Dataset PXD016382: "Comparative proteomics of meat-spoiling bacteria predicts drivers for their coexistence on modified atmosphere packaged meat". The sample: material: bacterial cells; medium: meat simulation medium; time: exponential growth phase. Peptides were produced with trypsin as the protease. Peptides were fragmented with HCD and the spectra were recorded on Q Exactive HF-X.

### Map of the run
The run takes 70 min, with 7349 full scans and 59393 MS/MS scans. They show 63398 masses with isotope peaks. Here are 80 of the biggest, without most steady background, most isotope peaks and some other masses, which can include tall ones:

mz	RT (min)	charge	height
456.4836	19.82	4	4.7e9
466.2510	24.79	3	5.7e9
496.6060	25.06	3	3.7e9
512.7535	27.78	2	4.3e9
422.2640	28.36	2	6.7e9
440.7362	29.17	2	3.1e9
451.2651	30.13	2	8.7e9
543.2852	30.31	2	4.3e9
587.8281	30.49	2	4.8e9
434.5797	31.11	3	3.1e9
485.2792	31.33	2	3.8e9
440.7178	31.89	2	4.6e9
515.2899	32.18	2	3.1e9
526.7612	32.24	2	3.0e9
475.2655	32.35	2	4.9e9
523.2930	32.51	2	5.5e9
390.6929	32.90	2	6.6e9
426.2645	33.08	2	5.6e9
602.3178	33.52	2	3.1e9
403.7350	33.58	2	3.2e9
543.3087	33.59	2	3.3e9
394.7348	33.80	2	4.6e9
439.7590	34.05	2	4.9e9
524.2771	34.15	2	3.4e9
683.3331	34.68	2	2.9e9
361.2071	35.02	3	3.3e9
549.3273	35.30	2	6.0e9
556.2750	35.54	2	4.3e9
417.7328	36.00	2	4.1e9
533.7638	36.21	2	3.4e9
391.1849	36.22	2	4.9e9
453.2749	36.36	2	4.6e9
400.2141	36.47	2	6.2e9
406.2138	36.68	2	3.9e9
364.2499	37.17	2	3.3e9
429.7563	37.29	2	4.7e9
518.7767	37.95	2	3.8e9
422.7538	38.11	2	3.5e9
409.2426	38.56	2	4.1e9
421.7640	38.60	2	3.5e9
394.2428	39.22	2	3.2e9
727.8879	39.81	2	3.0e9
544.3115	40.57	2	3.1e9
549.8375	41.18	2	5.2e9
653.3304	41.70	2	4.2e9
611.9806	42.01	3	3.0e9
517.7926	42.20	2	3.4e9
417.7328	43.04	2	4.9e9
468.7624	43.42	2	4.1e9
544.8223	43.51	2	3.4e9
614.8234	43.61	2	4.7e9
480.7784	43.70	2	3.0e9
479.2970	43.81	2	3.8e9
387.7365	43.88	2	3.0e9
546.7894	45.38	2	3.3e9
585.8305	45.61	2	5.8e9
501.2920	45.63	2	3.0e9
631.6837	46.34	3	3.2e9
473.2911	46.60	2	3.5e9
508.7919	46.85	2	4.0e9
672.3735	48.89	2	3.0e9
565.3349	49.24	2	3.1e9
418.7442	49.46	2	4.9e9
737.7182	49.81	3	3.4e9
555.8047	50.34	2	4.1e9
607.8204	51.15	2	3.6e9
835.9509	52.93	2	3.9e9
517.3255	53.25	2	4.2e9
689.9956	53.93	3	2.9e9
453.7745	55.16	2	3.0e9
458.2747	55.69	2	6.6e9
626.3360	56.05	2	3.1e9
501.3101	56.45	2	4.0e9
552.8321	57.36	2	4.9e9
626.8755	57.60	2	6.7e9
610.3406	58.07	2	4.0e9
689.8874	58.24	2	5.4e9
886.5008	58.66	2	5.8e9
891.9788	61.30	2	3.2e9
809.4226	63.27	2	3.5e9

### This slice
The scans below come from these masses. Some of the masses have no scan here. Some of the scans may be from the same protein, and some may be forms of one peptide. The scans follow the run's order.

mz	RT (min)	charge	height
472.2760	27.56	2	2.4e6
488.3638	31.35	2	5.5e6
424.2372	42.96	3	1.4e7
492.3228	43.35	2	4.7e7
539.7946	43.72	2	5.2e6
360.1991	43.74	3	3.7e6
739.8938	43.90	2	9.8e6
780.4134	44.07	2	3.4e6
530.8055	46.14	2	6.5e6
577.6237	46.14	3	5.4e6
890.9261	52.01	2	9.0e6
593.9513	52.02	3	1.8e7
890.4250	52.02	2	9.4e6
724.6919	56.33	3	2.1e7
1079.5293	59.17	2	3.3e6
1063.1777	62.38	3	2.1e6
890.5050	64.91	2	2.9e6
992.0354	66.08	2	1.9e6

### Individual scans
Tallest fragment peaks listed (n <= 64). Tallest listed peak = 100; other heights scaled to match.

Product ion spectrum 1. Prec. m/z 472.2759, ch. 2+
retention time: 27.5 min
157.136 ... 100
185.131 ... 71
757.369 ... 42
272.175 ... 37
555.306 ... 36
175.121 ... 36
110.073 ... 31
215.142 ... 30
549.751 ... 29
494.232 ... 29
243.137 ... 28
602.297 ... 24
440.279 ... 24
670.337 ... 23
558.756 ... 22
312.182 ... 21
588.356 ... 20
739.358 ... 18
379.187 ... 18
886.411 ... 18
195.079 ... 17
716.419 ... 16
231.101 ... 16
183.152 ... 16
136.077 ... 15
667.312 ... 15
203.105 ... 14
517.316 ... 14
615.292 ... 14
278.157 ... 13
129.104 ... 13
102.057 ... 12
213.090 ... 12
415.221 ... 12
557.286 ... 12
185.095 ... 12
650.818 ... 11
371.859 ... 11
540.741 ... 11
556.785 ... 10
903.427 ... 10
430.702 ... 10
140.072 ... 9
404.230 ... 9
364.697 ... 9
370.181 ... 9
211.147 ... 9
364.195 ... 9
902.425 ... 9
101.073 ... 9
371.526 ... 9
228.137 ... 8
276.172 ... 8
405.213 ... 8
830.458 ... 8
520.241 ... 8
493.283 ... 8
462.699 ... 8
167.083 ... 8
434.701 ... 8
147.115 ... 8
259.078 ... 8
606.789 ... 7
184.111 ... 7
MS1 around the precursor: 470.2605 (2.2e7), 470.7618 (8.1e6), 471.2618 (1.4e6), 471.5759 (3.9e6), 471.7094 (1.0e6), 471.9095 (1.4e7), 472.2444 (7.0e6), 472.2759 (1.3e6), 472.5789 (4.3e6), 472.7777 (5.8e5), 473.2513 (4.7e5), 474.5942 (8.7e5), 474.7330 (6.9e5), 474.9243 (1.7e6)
Top candidate: INQALTQR
Assignment confidence: 90%
Annotated peaks: 175.121 y1, 404.230 y3, 517.316 y4, 588.356 y5, 716.419 y6, 830.458 y7, 228.137 b2, 101.073 imm Q

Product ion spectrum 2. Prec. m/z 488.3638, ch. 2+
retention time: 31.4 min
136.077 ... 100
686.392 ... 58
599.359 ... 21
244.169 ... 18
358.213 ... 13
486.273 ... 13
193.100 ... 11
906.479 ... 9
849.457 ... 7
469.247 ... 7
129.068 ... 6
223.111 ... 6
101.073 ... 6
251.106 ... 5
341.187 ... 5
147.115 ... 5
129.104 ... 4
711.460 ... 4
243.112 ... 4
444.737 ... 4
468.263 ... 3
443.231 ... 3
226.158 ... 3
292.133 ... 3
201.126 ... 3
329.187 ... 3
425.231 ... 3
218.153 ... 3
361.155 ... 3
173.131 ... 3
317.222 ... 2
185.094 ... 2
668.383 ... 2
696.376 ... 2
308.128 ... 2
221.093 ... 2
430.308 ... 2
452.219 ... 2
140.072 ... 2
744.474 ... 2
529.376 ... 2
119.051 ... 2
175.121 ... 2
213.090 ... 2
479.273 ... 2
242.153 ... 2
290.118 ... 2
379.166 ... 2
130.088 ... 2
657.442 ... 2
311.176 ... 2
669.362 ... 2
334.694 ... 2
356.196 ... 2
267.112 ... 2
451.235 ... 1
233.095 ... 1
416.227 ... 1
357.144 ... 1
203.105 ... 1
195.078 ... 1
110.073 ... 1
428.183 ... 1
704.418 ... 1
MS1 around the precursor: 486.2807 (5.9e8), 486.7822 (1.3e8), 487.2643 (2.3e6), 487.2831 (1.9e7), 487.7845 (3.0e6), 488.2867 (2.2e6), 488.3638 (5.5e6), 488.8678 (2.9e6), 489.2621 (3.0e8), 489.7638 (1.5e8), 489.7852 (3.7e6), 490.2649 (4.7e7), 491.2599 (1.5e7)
Top candidate: unidentified

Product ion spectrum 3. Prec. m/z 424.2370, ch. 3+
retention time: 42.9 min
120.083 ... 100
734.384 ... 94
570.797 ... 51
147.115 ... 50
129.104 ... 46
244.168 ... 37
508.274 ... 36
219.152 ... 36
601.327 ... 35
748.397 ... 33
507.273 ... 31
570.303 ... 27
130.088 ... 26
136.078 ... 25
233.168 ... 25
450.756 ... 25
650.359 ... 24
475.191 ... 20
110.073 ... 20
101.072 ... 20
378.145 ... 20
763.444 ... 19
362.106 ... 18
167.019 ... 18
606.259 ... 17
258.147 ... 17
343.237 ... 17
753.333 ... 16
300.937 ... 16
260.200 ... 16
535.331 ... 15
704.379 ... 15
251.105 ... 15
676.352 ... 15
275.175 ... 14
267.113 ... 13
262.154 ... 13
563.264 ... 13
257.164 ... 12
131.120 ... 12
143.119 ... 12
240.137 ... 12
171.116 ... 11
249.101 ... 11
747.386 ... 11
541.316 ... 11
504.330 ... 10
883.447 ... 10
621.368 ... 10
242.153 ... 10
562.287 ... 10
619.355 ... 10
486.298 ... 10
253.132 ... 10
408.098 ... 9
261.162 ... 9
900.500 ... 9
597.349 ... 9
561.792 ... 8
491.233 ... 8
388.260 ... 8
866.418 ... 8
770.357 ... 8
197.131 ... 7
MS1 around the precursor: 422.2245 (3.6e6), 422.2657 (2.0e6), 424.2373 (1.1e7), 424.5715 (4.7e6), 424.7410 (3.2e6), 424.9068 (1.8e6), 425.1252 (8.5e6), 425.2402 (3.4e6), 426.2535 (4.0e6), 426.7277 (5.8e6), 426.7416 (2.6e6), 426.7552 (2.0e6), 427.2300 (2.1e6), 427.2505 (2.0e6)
Top candidate: IQEHIDFLQK
Assignment confidence: 99%
Annotated peaks: 147.115 y1, 275.175 y2, 388.260 y3, 535.331 y4, 650.359 y5, 763.444 y6, 900.500 y7, 450.756 y7^2, 242.153 b2, 883.447 b7, 129.104 y1-H2O, 130.088 y1-NH3, 257.164 y2-H2O, 258.147 y2-NH3, 570.303 y9-H2O^2, 570.797 y9-NH3^2, 491.233 b4-NH3, 866.418 b7-NH3, 101.072 imm Q, 110.073 imm H, 120.083 imm F

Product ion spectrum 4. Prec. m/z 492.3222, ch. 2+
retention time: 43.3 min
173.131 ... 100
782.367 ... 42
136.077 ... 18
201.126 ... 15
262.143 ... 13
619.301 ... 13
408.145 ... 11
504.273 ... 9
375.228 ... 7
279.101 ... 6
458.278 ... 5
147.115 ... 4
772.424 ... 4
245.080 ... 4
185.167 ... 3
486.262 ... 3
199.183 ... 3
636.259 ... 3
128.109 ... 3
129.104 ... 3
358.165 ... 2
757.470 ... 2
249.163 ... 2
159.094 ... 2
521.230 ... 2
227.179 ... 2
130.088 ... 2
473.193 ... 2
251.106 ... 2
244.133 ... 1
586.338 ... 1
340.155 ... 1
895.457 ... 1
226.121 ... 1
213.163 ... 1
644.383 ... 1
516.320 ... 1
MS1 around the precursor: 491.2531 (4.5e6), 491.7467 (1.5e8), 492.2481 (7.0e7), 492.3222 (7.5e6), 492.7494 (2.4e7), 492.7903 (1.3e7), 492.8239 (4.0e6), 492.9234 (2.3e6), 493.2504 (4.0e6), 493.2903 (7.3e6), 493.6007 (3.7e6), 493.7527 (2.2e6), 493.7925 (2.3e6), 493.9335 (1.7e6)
Top candidate: LLLQAGIQK
Assignment confidence: 90%
Annotated peaks: 147.115 y1, 516.320 y5, 644.383 y6, 757.470 y7, 227.179 b2, 129.104 y1-H2O, 130.088 y1-NH3, 199.183 a2
Apparently also in the isolation window: SLYDELDK, 2+, precursor 491.75. Ions: 201.126 b2, 262.143 y2, 375.228 y3, 504.273 y4, 619.301 y5, 782.367 y6, 895.457 y7

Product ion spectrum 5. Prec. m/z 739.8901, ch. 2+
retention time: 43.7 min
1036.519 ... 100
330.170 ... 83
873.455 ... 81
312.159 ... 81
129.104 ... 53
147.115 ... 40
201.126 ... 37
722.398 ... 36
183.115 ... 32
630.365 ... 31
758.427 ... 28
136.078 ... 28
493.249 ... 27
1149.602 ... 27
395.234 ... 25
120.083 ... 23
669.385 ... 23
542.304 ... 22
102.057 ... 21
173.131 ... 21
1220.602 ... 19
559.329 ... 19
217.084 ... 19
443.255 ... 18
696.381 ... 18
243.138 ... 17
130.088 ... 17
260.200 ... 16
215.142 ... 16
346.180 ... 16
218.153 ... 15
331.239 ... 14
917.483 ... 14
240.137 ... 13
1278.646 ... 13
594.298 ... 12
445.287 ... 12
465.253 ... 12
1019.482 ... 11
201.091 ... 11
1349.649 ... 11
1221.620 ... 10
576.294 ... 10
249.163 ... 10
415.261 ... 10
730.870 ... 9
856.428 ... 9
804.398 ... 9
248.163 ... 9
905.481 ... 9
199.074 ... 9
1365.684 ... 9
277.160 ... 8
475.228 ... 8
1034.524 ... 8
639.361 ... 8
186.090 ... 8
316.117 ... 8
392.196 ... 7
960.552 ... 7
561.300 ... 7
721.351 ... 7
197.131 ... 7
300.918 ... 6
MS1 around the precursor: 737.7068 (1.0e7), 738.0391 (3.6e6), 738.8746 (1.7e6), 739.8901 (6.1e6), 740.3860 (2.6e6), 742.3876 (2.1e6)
Top candidate: LSELYDQANNALK
Assignment confidence: 99%
Annotated peaks: 147.115 y1, 260.200 y2, 331.239 y3, 445.287 y4, 559.329 y5, 630.365 y6, 758.427 y7, 873.455 y8, 1036.519 y9, 1149.602 y10, 1278.646 y11, 1365.684 y12, 201.126 b2, 330.170 b3, 443.255 b4, 721.351 b6, 129.104 y1-H2O, 130.088 y1-NH3, 542.304 y5-NH3, 856.428 y8-NH3, 183.115 b2-H2O, 312.159 b3-H2O, 173.131 a2, 415.261 a4, 186.090 internal-AN, 199.074 internal-SE-H2O, 215.142 internal-EL-CO, 217.084 internal-SE, 243.138 internal-EL, 249.163 internal-LY-CO, 277.160 internal-LY, 102.057 imm E, 136.078 imm Y

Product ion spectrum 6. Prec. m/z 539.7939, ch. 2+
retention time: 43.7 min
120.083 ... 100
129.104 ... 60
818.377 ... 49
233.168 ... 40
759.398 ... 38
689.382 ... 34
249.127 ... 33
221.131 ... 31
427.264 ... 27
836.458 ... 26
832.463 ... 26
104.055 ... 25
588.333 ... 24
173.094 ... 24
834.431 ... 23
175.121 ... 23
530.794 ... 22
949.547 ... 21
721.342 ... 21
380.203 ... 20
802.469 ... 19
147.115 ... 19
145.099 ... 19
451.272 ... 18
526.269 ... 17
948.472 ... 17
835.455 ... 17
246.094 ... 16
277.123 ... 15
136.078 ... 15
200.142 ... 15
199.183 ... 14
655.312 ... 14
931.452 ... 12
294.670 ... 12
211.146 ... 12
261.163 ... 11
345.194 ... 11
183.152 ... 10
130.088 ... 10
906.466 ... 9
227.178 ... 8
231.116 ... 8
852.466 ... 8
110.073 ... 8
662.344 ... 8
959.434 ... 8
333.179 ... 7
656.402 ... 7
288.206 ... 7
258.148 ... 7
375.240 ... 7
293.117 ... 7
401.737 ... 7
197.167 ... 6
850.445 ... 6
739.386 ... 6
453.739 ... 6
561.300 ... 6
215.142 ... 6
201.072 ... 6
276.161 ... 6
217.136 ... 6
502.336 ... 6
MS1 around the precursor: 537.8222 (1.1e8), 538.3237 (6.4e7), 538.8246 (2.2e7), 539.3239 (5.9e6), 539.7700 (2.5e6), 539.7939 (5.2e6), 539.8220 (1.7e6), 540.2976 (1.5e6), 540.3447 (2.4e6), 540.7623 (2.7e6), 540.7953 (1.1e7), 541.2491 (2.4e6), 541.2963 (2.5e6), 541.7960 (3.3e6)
Top candidate: EFLTHYLR
Assignment confidence: 95%
Annotated peaks: 175.121 y1, 288.206 y2, 451.272 y3, 588.333 y4, 294.670 y4^2, 689.382 y5, 345.194 y5^2, 802.469 y6, 401.737 y6^2, 949.547 y7, 277.123 b2, 249.127 a2, 530.794 precursor-H2O^2, 110.073 imm H, 120.083 imm F, 136.078 imm Y
Apparently also in the isolation window: TAFPTLDGEK, 2+, precursor 539.78. Ions: 147.115 y1, 173.094 b2, 276.161 y2, 333.179 y3, 662.344 y6, 759.398 y7, 906.466 y8

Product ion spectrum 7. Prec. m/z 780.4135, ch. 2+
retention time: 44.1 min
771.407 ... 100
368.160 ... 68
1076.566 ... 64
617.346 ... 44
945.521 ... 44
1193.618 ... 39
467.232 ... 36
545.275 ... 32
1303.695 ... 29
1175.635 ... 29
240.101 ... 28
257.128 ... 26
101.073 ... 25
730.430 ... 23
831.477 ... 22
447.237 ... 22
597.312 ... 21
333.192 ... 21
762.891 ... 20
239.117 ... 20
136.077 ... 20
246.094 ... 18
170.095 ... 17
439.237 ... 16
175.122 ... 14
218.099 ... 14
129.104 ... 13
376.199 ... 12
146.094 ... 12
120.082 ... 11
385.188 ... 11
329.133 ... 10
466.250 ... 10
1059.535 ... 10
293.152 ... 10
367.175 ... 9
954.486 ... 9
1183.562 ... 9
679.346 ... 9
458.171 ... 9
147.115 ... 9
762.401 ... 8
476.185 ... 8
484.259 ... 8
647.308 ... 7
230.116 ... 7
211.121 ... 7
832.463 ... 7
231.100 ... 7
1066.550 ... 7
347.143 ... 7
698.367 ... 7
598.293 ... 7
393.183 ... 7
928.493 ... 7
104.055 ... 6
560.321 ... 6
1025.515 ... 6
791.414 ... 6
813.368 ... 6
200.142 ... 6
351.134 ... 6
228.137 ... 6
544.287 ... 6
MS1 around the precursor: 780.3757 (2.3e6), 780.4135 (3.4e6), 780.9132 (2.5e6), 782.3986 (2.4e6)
Top candidate: QQQVMNTLGLANSR
Assignment confidence: 99%
Annotated peaks: 175.122 y1, 376.199 y3, 447.237 y4, 560.321 y5, 617.346 y6, 730.430 y7, 831.477 y8, 945.521 y9, 1076.566 y10, 1175.635 y11, 1303.695 y12, 257.128 b2, 385.188 b3, 484.259 b4, 928.493 y9-NH3, 1059.535 y10-NH3, 239.117 b2-H2O, 240.101 b2-NH3, 367.175 b3-H2O, 368.160 b3-NH3, 466.250 b4-H2O, 467.232 b4-NH3, 813.368 b7-NH3, 101.073 a1, 771.407 precursor-H2O^2, 200.142 internal-QV-CO, 228.137 internal-QV, 104.055 imm M
Apparently also in the isolation window: NMTEIYSAAYPAAQQGEISHR, 3+, precursor 779.71. Ions: 246.094 b2, 347.143 b3, 476.185 b4, 698.367 y6, 954.486 y8, 1193.618 y11

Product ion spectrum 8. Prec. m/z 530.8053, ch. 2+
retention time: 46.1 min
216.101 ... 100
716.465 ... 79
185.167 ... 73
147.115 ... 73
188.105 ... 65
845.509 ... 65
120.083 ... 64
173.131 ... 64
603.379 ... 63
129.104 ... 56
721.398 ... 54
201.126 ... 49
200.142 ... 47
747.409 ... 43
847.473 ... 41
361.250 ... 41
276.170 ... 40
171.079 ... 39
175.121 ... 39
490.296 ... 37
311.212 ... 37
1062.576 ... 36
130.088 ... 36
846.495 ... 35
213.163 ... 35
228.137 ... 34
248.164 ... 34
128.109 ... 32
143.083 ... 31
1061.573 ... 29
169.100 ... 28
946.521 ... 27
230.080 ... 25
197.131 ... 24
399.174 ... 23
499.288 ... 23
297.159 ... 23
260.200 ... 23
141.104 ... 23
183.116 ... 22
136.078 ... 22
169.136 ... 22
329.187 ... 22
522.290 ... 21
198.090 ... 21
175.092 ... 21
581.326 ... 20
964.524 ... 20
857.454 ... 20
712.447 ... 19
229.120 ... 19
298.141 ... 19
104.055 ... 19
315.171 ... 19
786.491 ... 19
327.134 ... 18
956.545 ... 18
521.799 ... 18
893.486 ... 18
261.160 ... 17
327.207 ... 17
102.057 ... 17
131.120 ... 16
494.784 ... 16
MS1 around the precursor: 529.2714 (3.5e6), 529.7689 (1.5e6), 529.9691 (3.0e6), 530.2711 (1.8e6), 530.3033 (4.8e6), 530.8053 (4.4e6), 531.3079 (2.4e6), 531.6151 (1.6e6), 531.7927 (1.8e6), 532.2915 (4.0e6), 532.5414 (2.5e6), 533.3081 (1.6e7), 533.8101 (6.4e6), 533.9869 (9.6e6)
Top candidate: NTELLETLK
Assignment confidence: 99%
Annotated peaks: 147.115 y1, 260.200 y2, 361.250 y3, 490.296 y4, 603.379 y5, 716.465 y6, 845.509 y7, 216.101 b2, 129.104 y1-H2O, 130.088 y1-NH3, 198.090 b2-H2O, 327.134 b3-H2O, 188.105 a2, 521.799 precursor-H2O^2, 522.290 precursor-NH3^2, 102.057 imm E

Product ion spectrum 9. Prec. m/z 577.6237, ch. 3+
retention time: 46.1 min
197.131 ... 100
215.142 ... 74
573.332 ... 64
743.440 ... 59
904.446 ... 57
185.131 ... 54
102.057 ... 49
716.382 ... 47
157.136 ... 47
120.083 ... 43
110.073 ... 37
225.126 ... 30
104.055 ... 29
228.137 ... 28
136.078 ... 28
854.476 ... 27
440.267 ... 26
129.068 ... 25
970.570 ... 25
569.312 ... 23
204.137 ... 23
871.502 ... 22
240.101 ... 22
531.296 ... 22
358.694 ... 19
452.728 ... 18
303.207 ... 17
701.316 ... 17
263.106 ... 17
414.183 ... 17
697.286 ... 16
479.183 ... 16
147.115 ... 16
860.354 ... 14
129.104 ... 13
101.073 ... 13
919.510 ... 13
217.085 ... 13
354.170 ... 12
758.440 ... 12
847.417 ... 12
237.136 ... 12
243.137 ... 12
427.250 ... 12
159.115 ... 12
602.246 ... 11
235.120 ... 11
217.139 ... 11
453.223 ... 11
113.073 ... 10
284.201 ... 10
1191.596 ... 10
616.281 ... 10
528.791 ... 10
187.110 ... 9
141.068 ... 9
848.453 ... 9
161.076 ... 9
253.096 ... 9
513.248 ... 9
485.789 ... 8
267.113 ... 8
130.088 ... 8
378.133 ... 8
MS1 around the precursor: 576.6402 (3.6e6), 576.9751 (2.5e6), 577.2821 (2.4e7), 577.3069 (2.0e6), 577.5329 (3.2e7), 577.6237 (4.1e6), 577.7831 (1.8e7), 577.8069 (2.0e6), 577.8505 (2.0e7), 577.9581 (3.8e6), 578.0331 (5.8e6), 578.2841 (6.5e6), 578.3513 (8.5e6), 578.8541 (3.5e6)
Top candidate: HESDIDYLNLSAPTR
Assignment confidence: 90%
Annotated peaks: 531.296 y5, 871.502 y8, 267.113 b2, 697.286 b6, 860.354 b7, 854.476 y8-NH3, 427.250 y8-H2O^2, 102.057 imm E, 110.073 imm H, 136.078 imm Y
Apparently also in the isolation window: ELEQTYDHVTSVGMFEHVGK, 4+, precursor 577.28. Ions: 147.115 y1, 204.137 y2, 243.137 b2, 303.207 y3, 440.267 y4, 569.312 y5, 716.382 y6, 847.417 y7, 904.446 y8, 1191.596 y11

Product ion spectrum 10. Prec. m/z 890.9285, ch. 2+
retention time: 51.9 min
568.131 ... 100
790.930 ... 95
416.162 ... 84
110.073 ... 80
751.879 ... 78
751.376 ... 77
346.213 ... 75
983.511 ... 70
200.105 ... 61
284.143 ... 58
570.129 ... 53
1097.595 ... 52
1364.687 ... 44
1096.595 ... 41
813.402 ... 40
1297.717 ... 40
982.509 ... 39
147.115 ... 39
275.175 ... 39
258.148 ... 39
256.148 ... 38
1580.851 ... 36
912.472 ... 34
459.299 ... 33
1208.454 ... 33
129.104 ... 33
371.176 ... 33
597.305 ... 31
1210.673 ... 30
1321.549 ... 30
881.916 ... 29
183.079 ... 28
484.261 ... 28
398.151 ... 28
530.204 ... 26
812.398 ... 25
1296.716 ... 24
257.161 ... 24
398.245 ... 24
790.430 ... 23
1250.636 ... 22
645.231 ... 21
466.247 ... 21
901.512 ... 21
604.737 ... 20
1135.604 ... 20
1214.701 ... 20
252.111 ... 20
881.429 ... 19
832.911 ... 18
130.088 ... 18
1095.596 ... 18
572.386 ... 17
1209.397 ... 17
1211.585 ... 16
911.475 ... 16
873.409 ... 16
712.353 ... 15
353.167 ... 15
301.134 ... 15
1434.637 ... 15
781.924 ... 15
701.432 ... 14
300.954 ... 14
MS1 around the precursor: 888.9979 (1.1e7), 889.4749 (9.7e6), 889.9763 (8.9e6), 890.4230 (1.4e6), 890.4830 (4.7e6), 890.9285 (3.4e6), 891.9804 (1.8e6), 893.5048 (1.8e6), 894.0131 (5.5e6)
Top candidate: DYHNDSFAEELLAQK selected as M+1
Assignment confidence: 99%
Annotated peaks: 147.115 y1, 275.175 y2, 346.213 y3, 459.299 y4, 572.386 y5, 701.432 y6, 901.512 y8, 1135.604 y10, 1250.636 y11, 1364.687 y12, 751.376 y13^2, 832.911 y14^2, 416.162 b3, 530.204 b4, 645.231 b5, 1208.454 b10, 604.737 b10^2, 1321.549 b11, 1434.637 b12, 129.104 y1-H2O, 130.088 y1-NH3, 258.148 y2-NH3, 398.151 b3-H2O, 881.429 precursor-H2O^2, 881.916 precursor-NH3^2, 110.073 imm H, 751.879 y13^2 iso1

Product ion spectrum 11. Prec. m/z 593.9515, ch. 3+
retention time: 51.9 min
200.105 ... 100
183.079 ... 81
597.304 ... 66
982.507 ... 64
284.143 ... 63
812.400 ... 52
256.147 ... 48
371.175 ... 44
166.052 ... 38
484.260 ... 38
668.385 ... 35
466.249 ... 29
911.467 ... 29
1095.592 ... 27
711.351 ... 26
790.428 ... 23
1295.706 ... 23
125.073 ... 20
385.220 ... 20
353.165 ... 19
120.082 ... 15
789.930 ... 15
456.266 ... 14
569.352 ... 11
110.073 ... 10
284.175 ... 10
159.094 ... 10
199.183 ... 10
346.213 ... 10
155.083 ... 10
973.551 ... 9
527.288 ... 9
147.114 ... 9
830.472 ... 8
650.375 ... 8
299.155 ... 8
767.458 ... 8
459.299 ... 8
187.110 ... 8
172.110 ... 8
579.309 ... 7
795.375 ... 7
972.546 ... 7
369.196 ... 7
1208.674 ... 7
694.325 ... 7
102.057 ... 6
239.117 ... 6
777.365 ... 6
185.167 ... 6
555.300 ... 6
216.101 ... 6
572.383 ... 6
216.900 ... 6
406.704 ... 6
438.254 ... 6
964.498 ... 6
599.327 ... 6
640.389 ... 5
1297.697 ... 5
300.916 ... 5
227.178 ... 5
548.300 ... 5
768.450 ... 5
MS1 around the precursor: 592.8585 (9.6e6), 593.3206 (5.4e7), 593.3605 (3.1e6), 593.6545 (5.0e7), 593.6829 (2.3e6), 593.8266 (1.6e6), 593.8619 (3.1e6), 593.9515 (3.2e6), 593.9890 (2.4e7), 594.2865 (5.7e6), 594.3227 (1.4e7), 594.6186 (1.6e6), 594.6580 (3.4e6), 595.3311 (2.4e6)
Top candidate: DYHNDSFAEELLAQK
Assignment confidence: 90%
Annotated peaks: 147.114 y1, 346.213 y3, 459.299 y4, 572.383 y5, 830.472 y7, 102.057 imm E, 110.073 imm H, 120.082 imm F
Apparently also in the isolation window: AQPWSLIAVTNPDTHK, 3+, precursor 593.32. Ions: 200.105 b2, 284.175 y2, 597.304 y5, 711.351 y6, 812.400 y7, 911.467 y8, 982.507 y9, 1095.592 y10, 1208.674 y11, 1295.706 y12

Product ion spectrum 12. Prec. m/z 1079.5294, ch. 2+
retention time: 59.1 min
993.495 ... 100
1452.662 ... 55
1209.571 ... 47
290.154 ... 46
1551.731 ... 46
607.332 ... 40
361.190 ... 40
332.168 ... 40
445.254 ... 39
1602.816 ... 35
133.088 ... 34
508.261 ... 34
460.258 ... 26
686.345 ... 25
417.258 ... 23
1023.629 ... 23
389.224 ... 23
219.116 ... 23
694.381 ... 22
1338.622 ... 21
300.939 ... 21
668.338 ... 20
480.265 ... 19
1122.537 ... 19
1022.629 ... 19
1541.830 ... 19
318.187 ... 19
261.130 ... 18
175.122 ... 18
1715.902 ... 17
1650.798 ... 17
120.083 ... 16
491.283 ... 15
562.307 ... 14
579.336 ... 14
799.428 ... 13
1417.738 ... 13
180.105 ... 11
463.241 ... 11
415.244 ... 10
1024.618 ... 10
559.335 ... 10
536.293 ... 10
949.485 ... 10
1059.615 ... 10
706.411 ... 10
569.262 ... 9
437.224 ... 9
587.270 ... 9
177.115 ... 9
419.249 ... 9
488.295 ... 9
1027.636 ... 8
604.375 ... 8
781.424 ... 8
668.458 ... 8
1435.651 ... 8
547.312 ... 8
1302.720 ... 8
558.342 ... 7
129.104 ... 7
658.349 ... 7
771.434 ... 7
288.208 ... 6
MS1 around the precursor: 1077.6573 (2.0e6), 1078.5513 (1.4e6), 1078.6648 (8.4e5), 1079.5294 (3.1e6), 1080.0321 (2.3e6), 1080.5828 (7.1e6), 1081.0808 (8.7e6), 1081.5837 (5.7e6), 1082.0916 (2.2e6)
Top candidate: AFAAFVVNESEPSDFQMLR
Assignment confidence: 99%
Annotated peaks: 175.122 y1, 288.208 y2, 419.249 y3, 547.312 y4, 694.381 y5, 993.495 y8, 1122.537 y9, 1209.571 y10, 1338.622 y11, 1452.662 y12, 1551.731 y13, 1650.798 y14, 219.116 b2, 290.154 b3, 361.190 b4, 508.261 b5, 607.332 b6, 949.485 b9, 1435.651 y12-NH3, 480.265 a5, 579.336 a6, 318.187 internal-AFV, 389.224 internal-AAFV, 417.258 internal-AFVV, 437.224 internal-FAAF, 460.258 internal-FVVN, 120.083 imm F

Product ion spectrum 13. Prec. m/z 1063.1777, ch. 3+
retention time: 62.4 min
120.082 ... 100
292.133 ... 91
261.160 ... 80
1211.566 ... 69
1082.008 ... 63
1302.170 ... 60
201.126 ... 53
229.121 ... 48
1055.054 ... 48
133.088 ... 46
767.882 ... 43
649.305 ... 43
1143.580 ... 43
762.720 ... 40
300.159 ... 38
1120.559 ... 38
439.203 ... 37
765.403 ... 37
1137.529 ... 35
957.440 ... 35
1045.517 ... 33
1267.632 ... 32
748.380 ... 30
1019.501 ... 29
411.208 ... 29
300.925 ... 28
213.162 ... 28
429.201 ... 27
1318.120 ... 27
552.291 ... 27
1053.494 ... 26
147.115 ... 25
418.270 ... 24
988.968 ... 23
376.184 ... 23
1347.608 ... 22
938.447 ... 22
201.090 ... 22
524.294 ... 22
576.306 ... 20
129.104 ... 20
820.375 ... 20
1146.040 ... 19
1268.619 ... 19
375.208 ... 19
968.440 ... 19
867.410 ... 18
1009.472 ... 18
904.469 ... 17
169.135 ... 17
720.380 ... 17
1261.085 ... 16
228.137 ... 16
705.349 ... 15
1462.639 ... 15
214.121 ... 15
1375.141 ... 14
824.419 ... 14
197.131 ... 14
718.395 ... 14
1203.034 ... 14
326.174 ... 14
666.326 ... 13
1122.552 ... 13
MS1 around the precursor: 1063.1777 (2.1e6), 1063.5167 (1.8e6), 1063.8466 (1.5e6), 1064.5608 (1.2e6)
Top candidate: SGFFLNVMQGGLSDSAIDNYLHDESIDNK selected as M+1
Assignment confidence: 99%
Annotated peaks: 147.115 y1, 261.160 y2, 376.184 y3, 576.306 y5, 705.349 y6, 820.375 y7, 957.440 y8, 1347.608 y11, 1462.639 y12, 867.410 y15^2, 968.440 y17^2, 1053.494 y19^2, 1082.008 y20^2, 1146.040 y21^2, 1211.566 y22^2, 1261.085 y23^2, 1318.120 y24^2, 292.133 b3, 439.203 b4, 552.291 b5, 666.326 b6, 765.403 b7, 129.104 y1-H2O, 1137.529 y21-NH3^2, 1203.034 y22-NH3^2, 649.305 b6-NH3, 748.380 b7-NH3, 1120.559 b11-H2O, 411.208 a4, 524.294 a5, 201.126 internal-LS, 214.121 internal-NV, 228.137 internal-LN, 229.121 internal-ID, 300.159 internal-AID, 375.208 internal-FLN, 120.082 imm F

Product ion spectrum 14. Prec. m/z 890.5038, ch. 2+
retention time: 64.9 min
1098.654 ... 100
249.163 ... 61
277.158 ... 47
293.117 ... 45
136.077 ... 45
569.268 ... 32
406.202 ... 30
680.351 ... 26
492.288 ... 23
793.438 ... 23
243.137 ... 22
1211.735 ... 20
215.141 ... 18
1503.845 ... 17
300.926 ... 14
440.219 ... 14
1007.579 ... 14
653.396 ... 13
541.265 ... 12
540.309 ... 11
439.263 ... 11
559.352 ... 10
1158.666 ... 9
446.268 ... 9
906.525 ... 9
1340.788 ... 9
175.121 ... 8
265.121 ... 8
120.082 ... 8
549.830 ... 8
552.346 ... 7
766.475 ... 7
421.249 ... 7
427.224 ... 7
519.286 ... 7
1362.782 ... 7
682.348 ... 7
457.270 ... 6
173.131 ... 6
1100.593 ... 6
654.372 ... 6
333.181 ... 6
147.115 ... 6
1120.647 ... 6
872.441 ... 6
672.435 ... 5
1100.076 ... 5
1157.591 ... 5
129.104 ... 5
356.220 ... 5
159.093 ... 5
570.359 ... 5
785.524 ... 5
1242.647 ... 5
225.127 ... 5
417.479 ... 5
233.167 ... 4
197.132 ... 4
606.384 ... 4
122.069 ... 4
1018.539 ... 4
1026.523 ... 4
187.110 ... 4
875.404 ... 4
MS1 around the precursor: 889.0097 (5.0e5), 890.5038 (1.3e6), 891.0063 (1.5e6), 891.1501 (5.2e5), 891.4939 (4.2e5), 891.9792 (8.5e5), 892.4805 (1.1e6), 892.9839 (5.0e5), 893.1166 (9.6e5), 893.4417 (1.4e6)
Top candidate: YIYELPTDIIILADK
Assignment confidence: 99%
Annotated peaks: 147.115 y1, 333.181 y3, 446.268 y4, 559.352 y5, 672.435 y6, 785.524 y7, 1098.654 y10, 549.830 y10^2, 1211.735 y11, 1340.788 y12, 1503.845 y13, 277.158 b2, 440.219 b3, 569.268 b4, 682.348 b5, 129.104 y1-H2O, 249.163 a2, 215.141 internal-EL-CO, 225.127 internal-EL-H2O, 243.137 internal-EL, 265.121 internal-YE-CO, 293.117 internal-YE, 406.202 internal-IYE, 427.224 internal-LPTD, 519.286 internal-IYEL, 540.309 internal-PTDII, 653.396 internal-PTDIII, 136.077 imm Y

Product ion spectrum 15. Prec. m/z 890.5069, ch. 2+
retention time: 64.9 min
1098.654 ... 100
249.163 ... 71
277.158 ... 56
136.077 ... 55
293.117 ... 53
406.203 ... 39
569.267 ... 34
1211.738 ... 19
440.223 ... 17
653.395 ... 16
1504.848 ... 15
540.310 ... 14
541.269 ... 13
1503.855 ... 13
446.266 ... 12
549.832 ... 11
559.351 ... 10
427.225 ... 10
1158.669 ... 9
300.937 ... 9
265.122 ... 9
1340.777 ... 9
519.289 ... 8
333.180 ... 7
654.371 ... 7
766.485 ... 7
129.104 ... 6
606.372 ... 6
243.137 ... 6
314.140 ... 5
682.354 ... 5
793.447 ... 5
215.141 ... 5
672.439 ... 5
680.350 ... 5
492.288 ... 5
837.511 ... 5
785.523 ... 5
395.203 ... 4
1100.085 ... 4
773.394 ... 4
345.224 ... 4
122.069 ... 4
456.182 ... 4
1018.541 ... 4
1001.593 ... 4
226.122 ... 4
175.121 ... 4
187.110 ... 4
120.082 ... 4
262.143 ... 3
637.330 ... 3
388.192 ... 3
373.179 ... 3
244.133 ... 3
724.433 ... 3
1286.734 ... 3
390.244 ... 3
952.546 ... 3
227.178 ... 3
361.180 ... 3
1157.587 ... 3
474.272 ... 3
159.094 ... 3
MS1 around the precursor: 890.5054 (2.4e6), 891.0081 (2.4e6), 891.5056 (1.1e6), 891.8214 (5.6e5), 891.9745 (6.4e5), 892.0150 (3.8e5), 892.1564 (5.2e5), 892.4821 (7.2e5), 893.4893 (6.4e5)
Same precursor as scan 14 and at about the same time. Shared peaks include that scan's y5, y6, y7, y10, y10^2, y11, y12 and y13.
Top candidate: YIYELPTDIIILADK
Assignment confidence: 99%
Annotated peaks: 262.143 y2, 333.180 y3, 446.266 y4, 559.351 y5, 672.439 y6, 785.523 y7, 1001.593 y9, 1098.654 y10, 549.832 y10^2, 1211.738 y11, 606.372 y11^2, 1340.777 y12, 1503.855 y13, 277.158 b2, 440.223 b3, 569.267 b4, 682.354 b5, 129.104 y1-H2O, 244.133 y2-H2O, 249.163 a2, 541.269 a4, 215.141 internal-EL-CO, 227.178 internal-II, 243.137 internal-EL, 265.122 internal-YE-CO, 293.117 internal-YE, 314.140 internal-PTD, 388.192 internal-IYE-H2O, 406.203 internal-IYE, 427.225 internal-LPTD, 519.289 internal-IYEL, 540.310 internal-PTDII, 653.395 internal-PTDIII, 136.077 imm Y, 1504.848 y13 iso1

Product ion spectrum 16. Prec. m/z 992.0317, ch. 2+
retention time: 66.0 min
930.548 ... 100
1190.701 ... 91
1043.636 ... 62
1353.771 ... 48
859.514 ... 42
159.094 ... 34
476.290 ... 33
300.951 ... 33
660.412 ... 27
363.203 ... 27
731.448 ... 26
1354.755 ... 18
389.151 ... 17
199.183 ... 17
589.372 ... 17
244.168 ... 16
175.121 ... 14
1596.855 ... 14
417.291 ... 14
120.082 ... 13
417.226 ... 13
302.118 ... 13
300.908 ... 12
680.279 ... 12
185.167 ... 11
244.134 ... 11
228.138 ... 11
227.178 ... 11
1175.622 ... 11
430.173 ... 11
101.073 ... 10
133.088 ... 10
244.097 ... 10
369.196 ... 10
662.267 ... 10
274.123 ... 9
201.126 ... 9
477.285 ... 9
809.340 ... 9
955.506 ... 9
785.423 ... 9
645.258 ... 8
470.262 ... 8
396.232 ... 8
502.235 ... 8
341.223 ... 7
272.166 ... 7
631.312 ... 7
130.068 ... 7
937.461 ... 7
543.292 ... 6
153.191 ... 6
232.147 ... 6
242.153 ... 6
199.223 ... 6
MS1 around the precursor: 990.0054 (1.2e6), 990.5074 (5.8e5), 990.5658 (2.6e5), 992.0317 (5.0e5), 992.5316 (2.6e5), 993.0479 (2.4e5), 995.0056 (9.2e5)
Top candidate: ISWDQYFIAQAAILSTR
Assignment confidence: 99%
Annotated peaks: 175.121 y1, 363.203 y3, 476.290 y4, 589.372 y5, 660.412 y6, 731.448 y7, 859.514 y8, 930.548 y9, 1043.636 y10, 1190.701 y11, 1353.771 y12, 1596.855 y14, 201.126 b2, 502.235 b4, 369.196 b3-H2O, 199.183 internal-IL-CO, 227.178 internal-IL, 244.097 internal-DQ, 274.123 internal-SW, 302.118 internal-WD, 389.151 internal-SWD, 101.073 imm Q, 120.082 imm F, 159.094 imm W

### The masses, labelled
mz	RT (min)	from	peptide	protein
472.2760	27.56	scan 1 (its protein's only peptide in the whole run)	INQALTQR	DUF3021 domain-containing protein (A0ABM9V6Q4) (rests on one peptide)
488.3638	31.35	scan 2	not assigned	-
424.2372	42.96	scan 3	IQEHIDFLQK	MerR family transcriptional regulator (A0A9Q3SYU5)
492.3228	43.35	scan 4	LLLQAGIQK	Competence protein ComE (A0A9Q3XW95)
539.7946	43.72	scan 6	EFLTHYLR	PucR family transcriptional regulator ligand-binding domain-containing protein (A0A9Q3SY13)
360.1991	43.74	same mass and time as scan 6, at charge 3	EFLTHYLR	PucR family transcriptional regulator ligand-binding domain-containing protein (A0A9Q3SY13)
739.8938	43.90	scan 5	LSELYDQANNALK	PucR family transcriptional regulator ligand-binding domain-containing protein (A0A9Q3SY13)
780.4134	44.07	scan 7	QQQVMNTLGLANSR	PucR family transcriptional regulator ligand-binding domain-containing protein (A0A9Q3SY13)
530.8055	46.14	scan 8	NTELLETLK	PucR family transcriptional regulator ligand-binding domain-containing protein (A0A9Q3SY13)
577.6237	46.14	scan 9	HESDIDYLNLSAPTR	PucR family transcriptional regulator ligand-binding domain-containing protein (A0A9Q3SY13)
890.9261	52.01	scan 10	DYHNDSFAEELLAQK selected as M+1	Competence protein ComE (A0A9Q3XW95)
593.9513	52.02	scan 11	DYHNDSFAEELLAQK	Competence protein ComE (A0A9Q3XW95)
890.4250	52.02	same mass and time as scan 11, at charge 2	DYHNDSFAEELLAQK	Competence protein ComE (A0A9Q3XW95)
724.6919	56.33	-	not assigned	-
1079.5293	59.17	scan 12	AFAAFVVNESEPSDFQMLR	PucR family transcriptional regulator ligand-binding domain-containing protein (A0A9Q3SY13)
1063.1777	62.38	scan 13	SGFFLNVMQGGLSDSAIDNYLHDESIDNK selected as M+1	PucR family transcriptional regulator ligand-binding domain-containing protein (A0A9Q3SY13)
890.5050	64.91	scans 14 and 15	YIYELPTDIIILADK	PucR family transcriptional regulator ligand-binding domain-containing protein (A0A9Q3SY13)
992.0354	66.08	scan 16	ISWDQYFIAQAAILSTR	Competence protein ComE (A0A9Q3XW95)

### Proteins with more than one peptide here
- Scans 4, 10, 11 and 16: 3 peptides of Competence protein ComE (C122C_1108, A0A9Q3XW95). These scans cover residues 6-22, 106-114 and 120-134 of its 160 residues.
- Scans 5, 6, 7, 8, 9, 12, 13, 14 and 15: 8 peptides of PucR family transcriptional regulator ligand-binding domain-containing protein (KIJ12_07870, A0A9Q3SY13). These scans cover residues 85-99, 188-210, 232-264, 277-305, 399-411 and 453-461 of its 515 residues.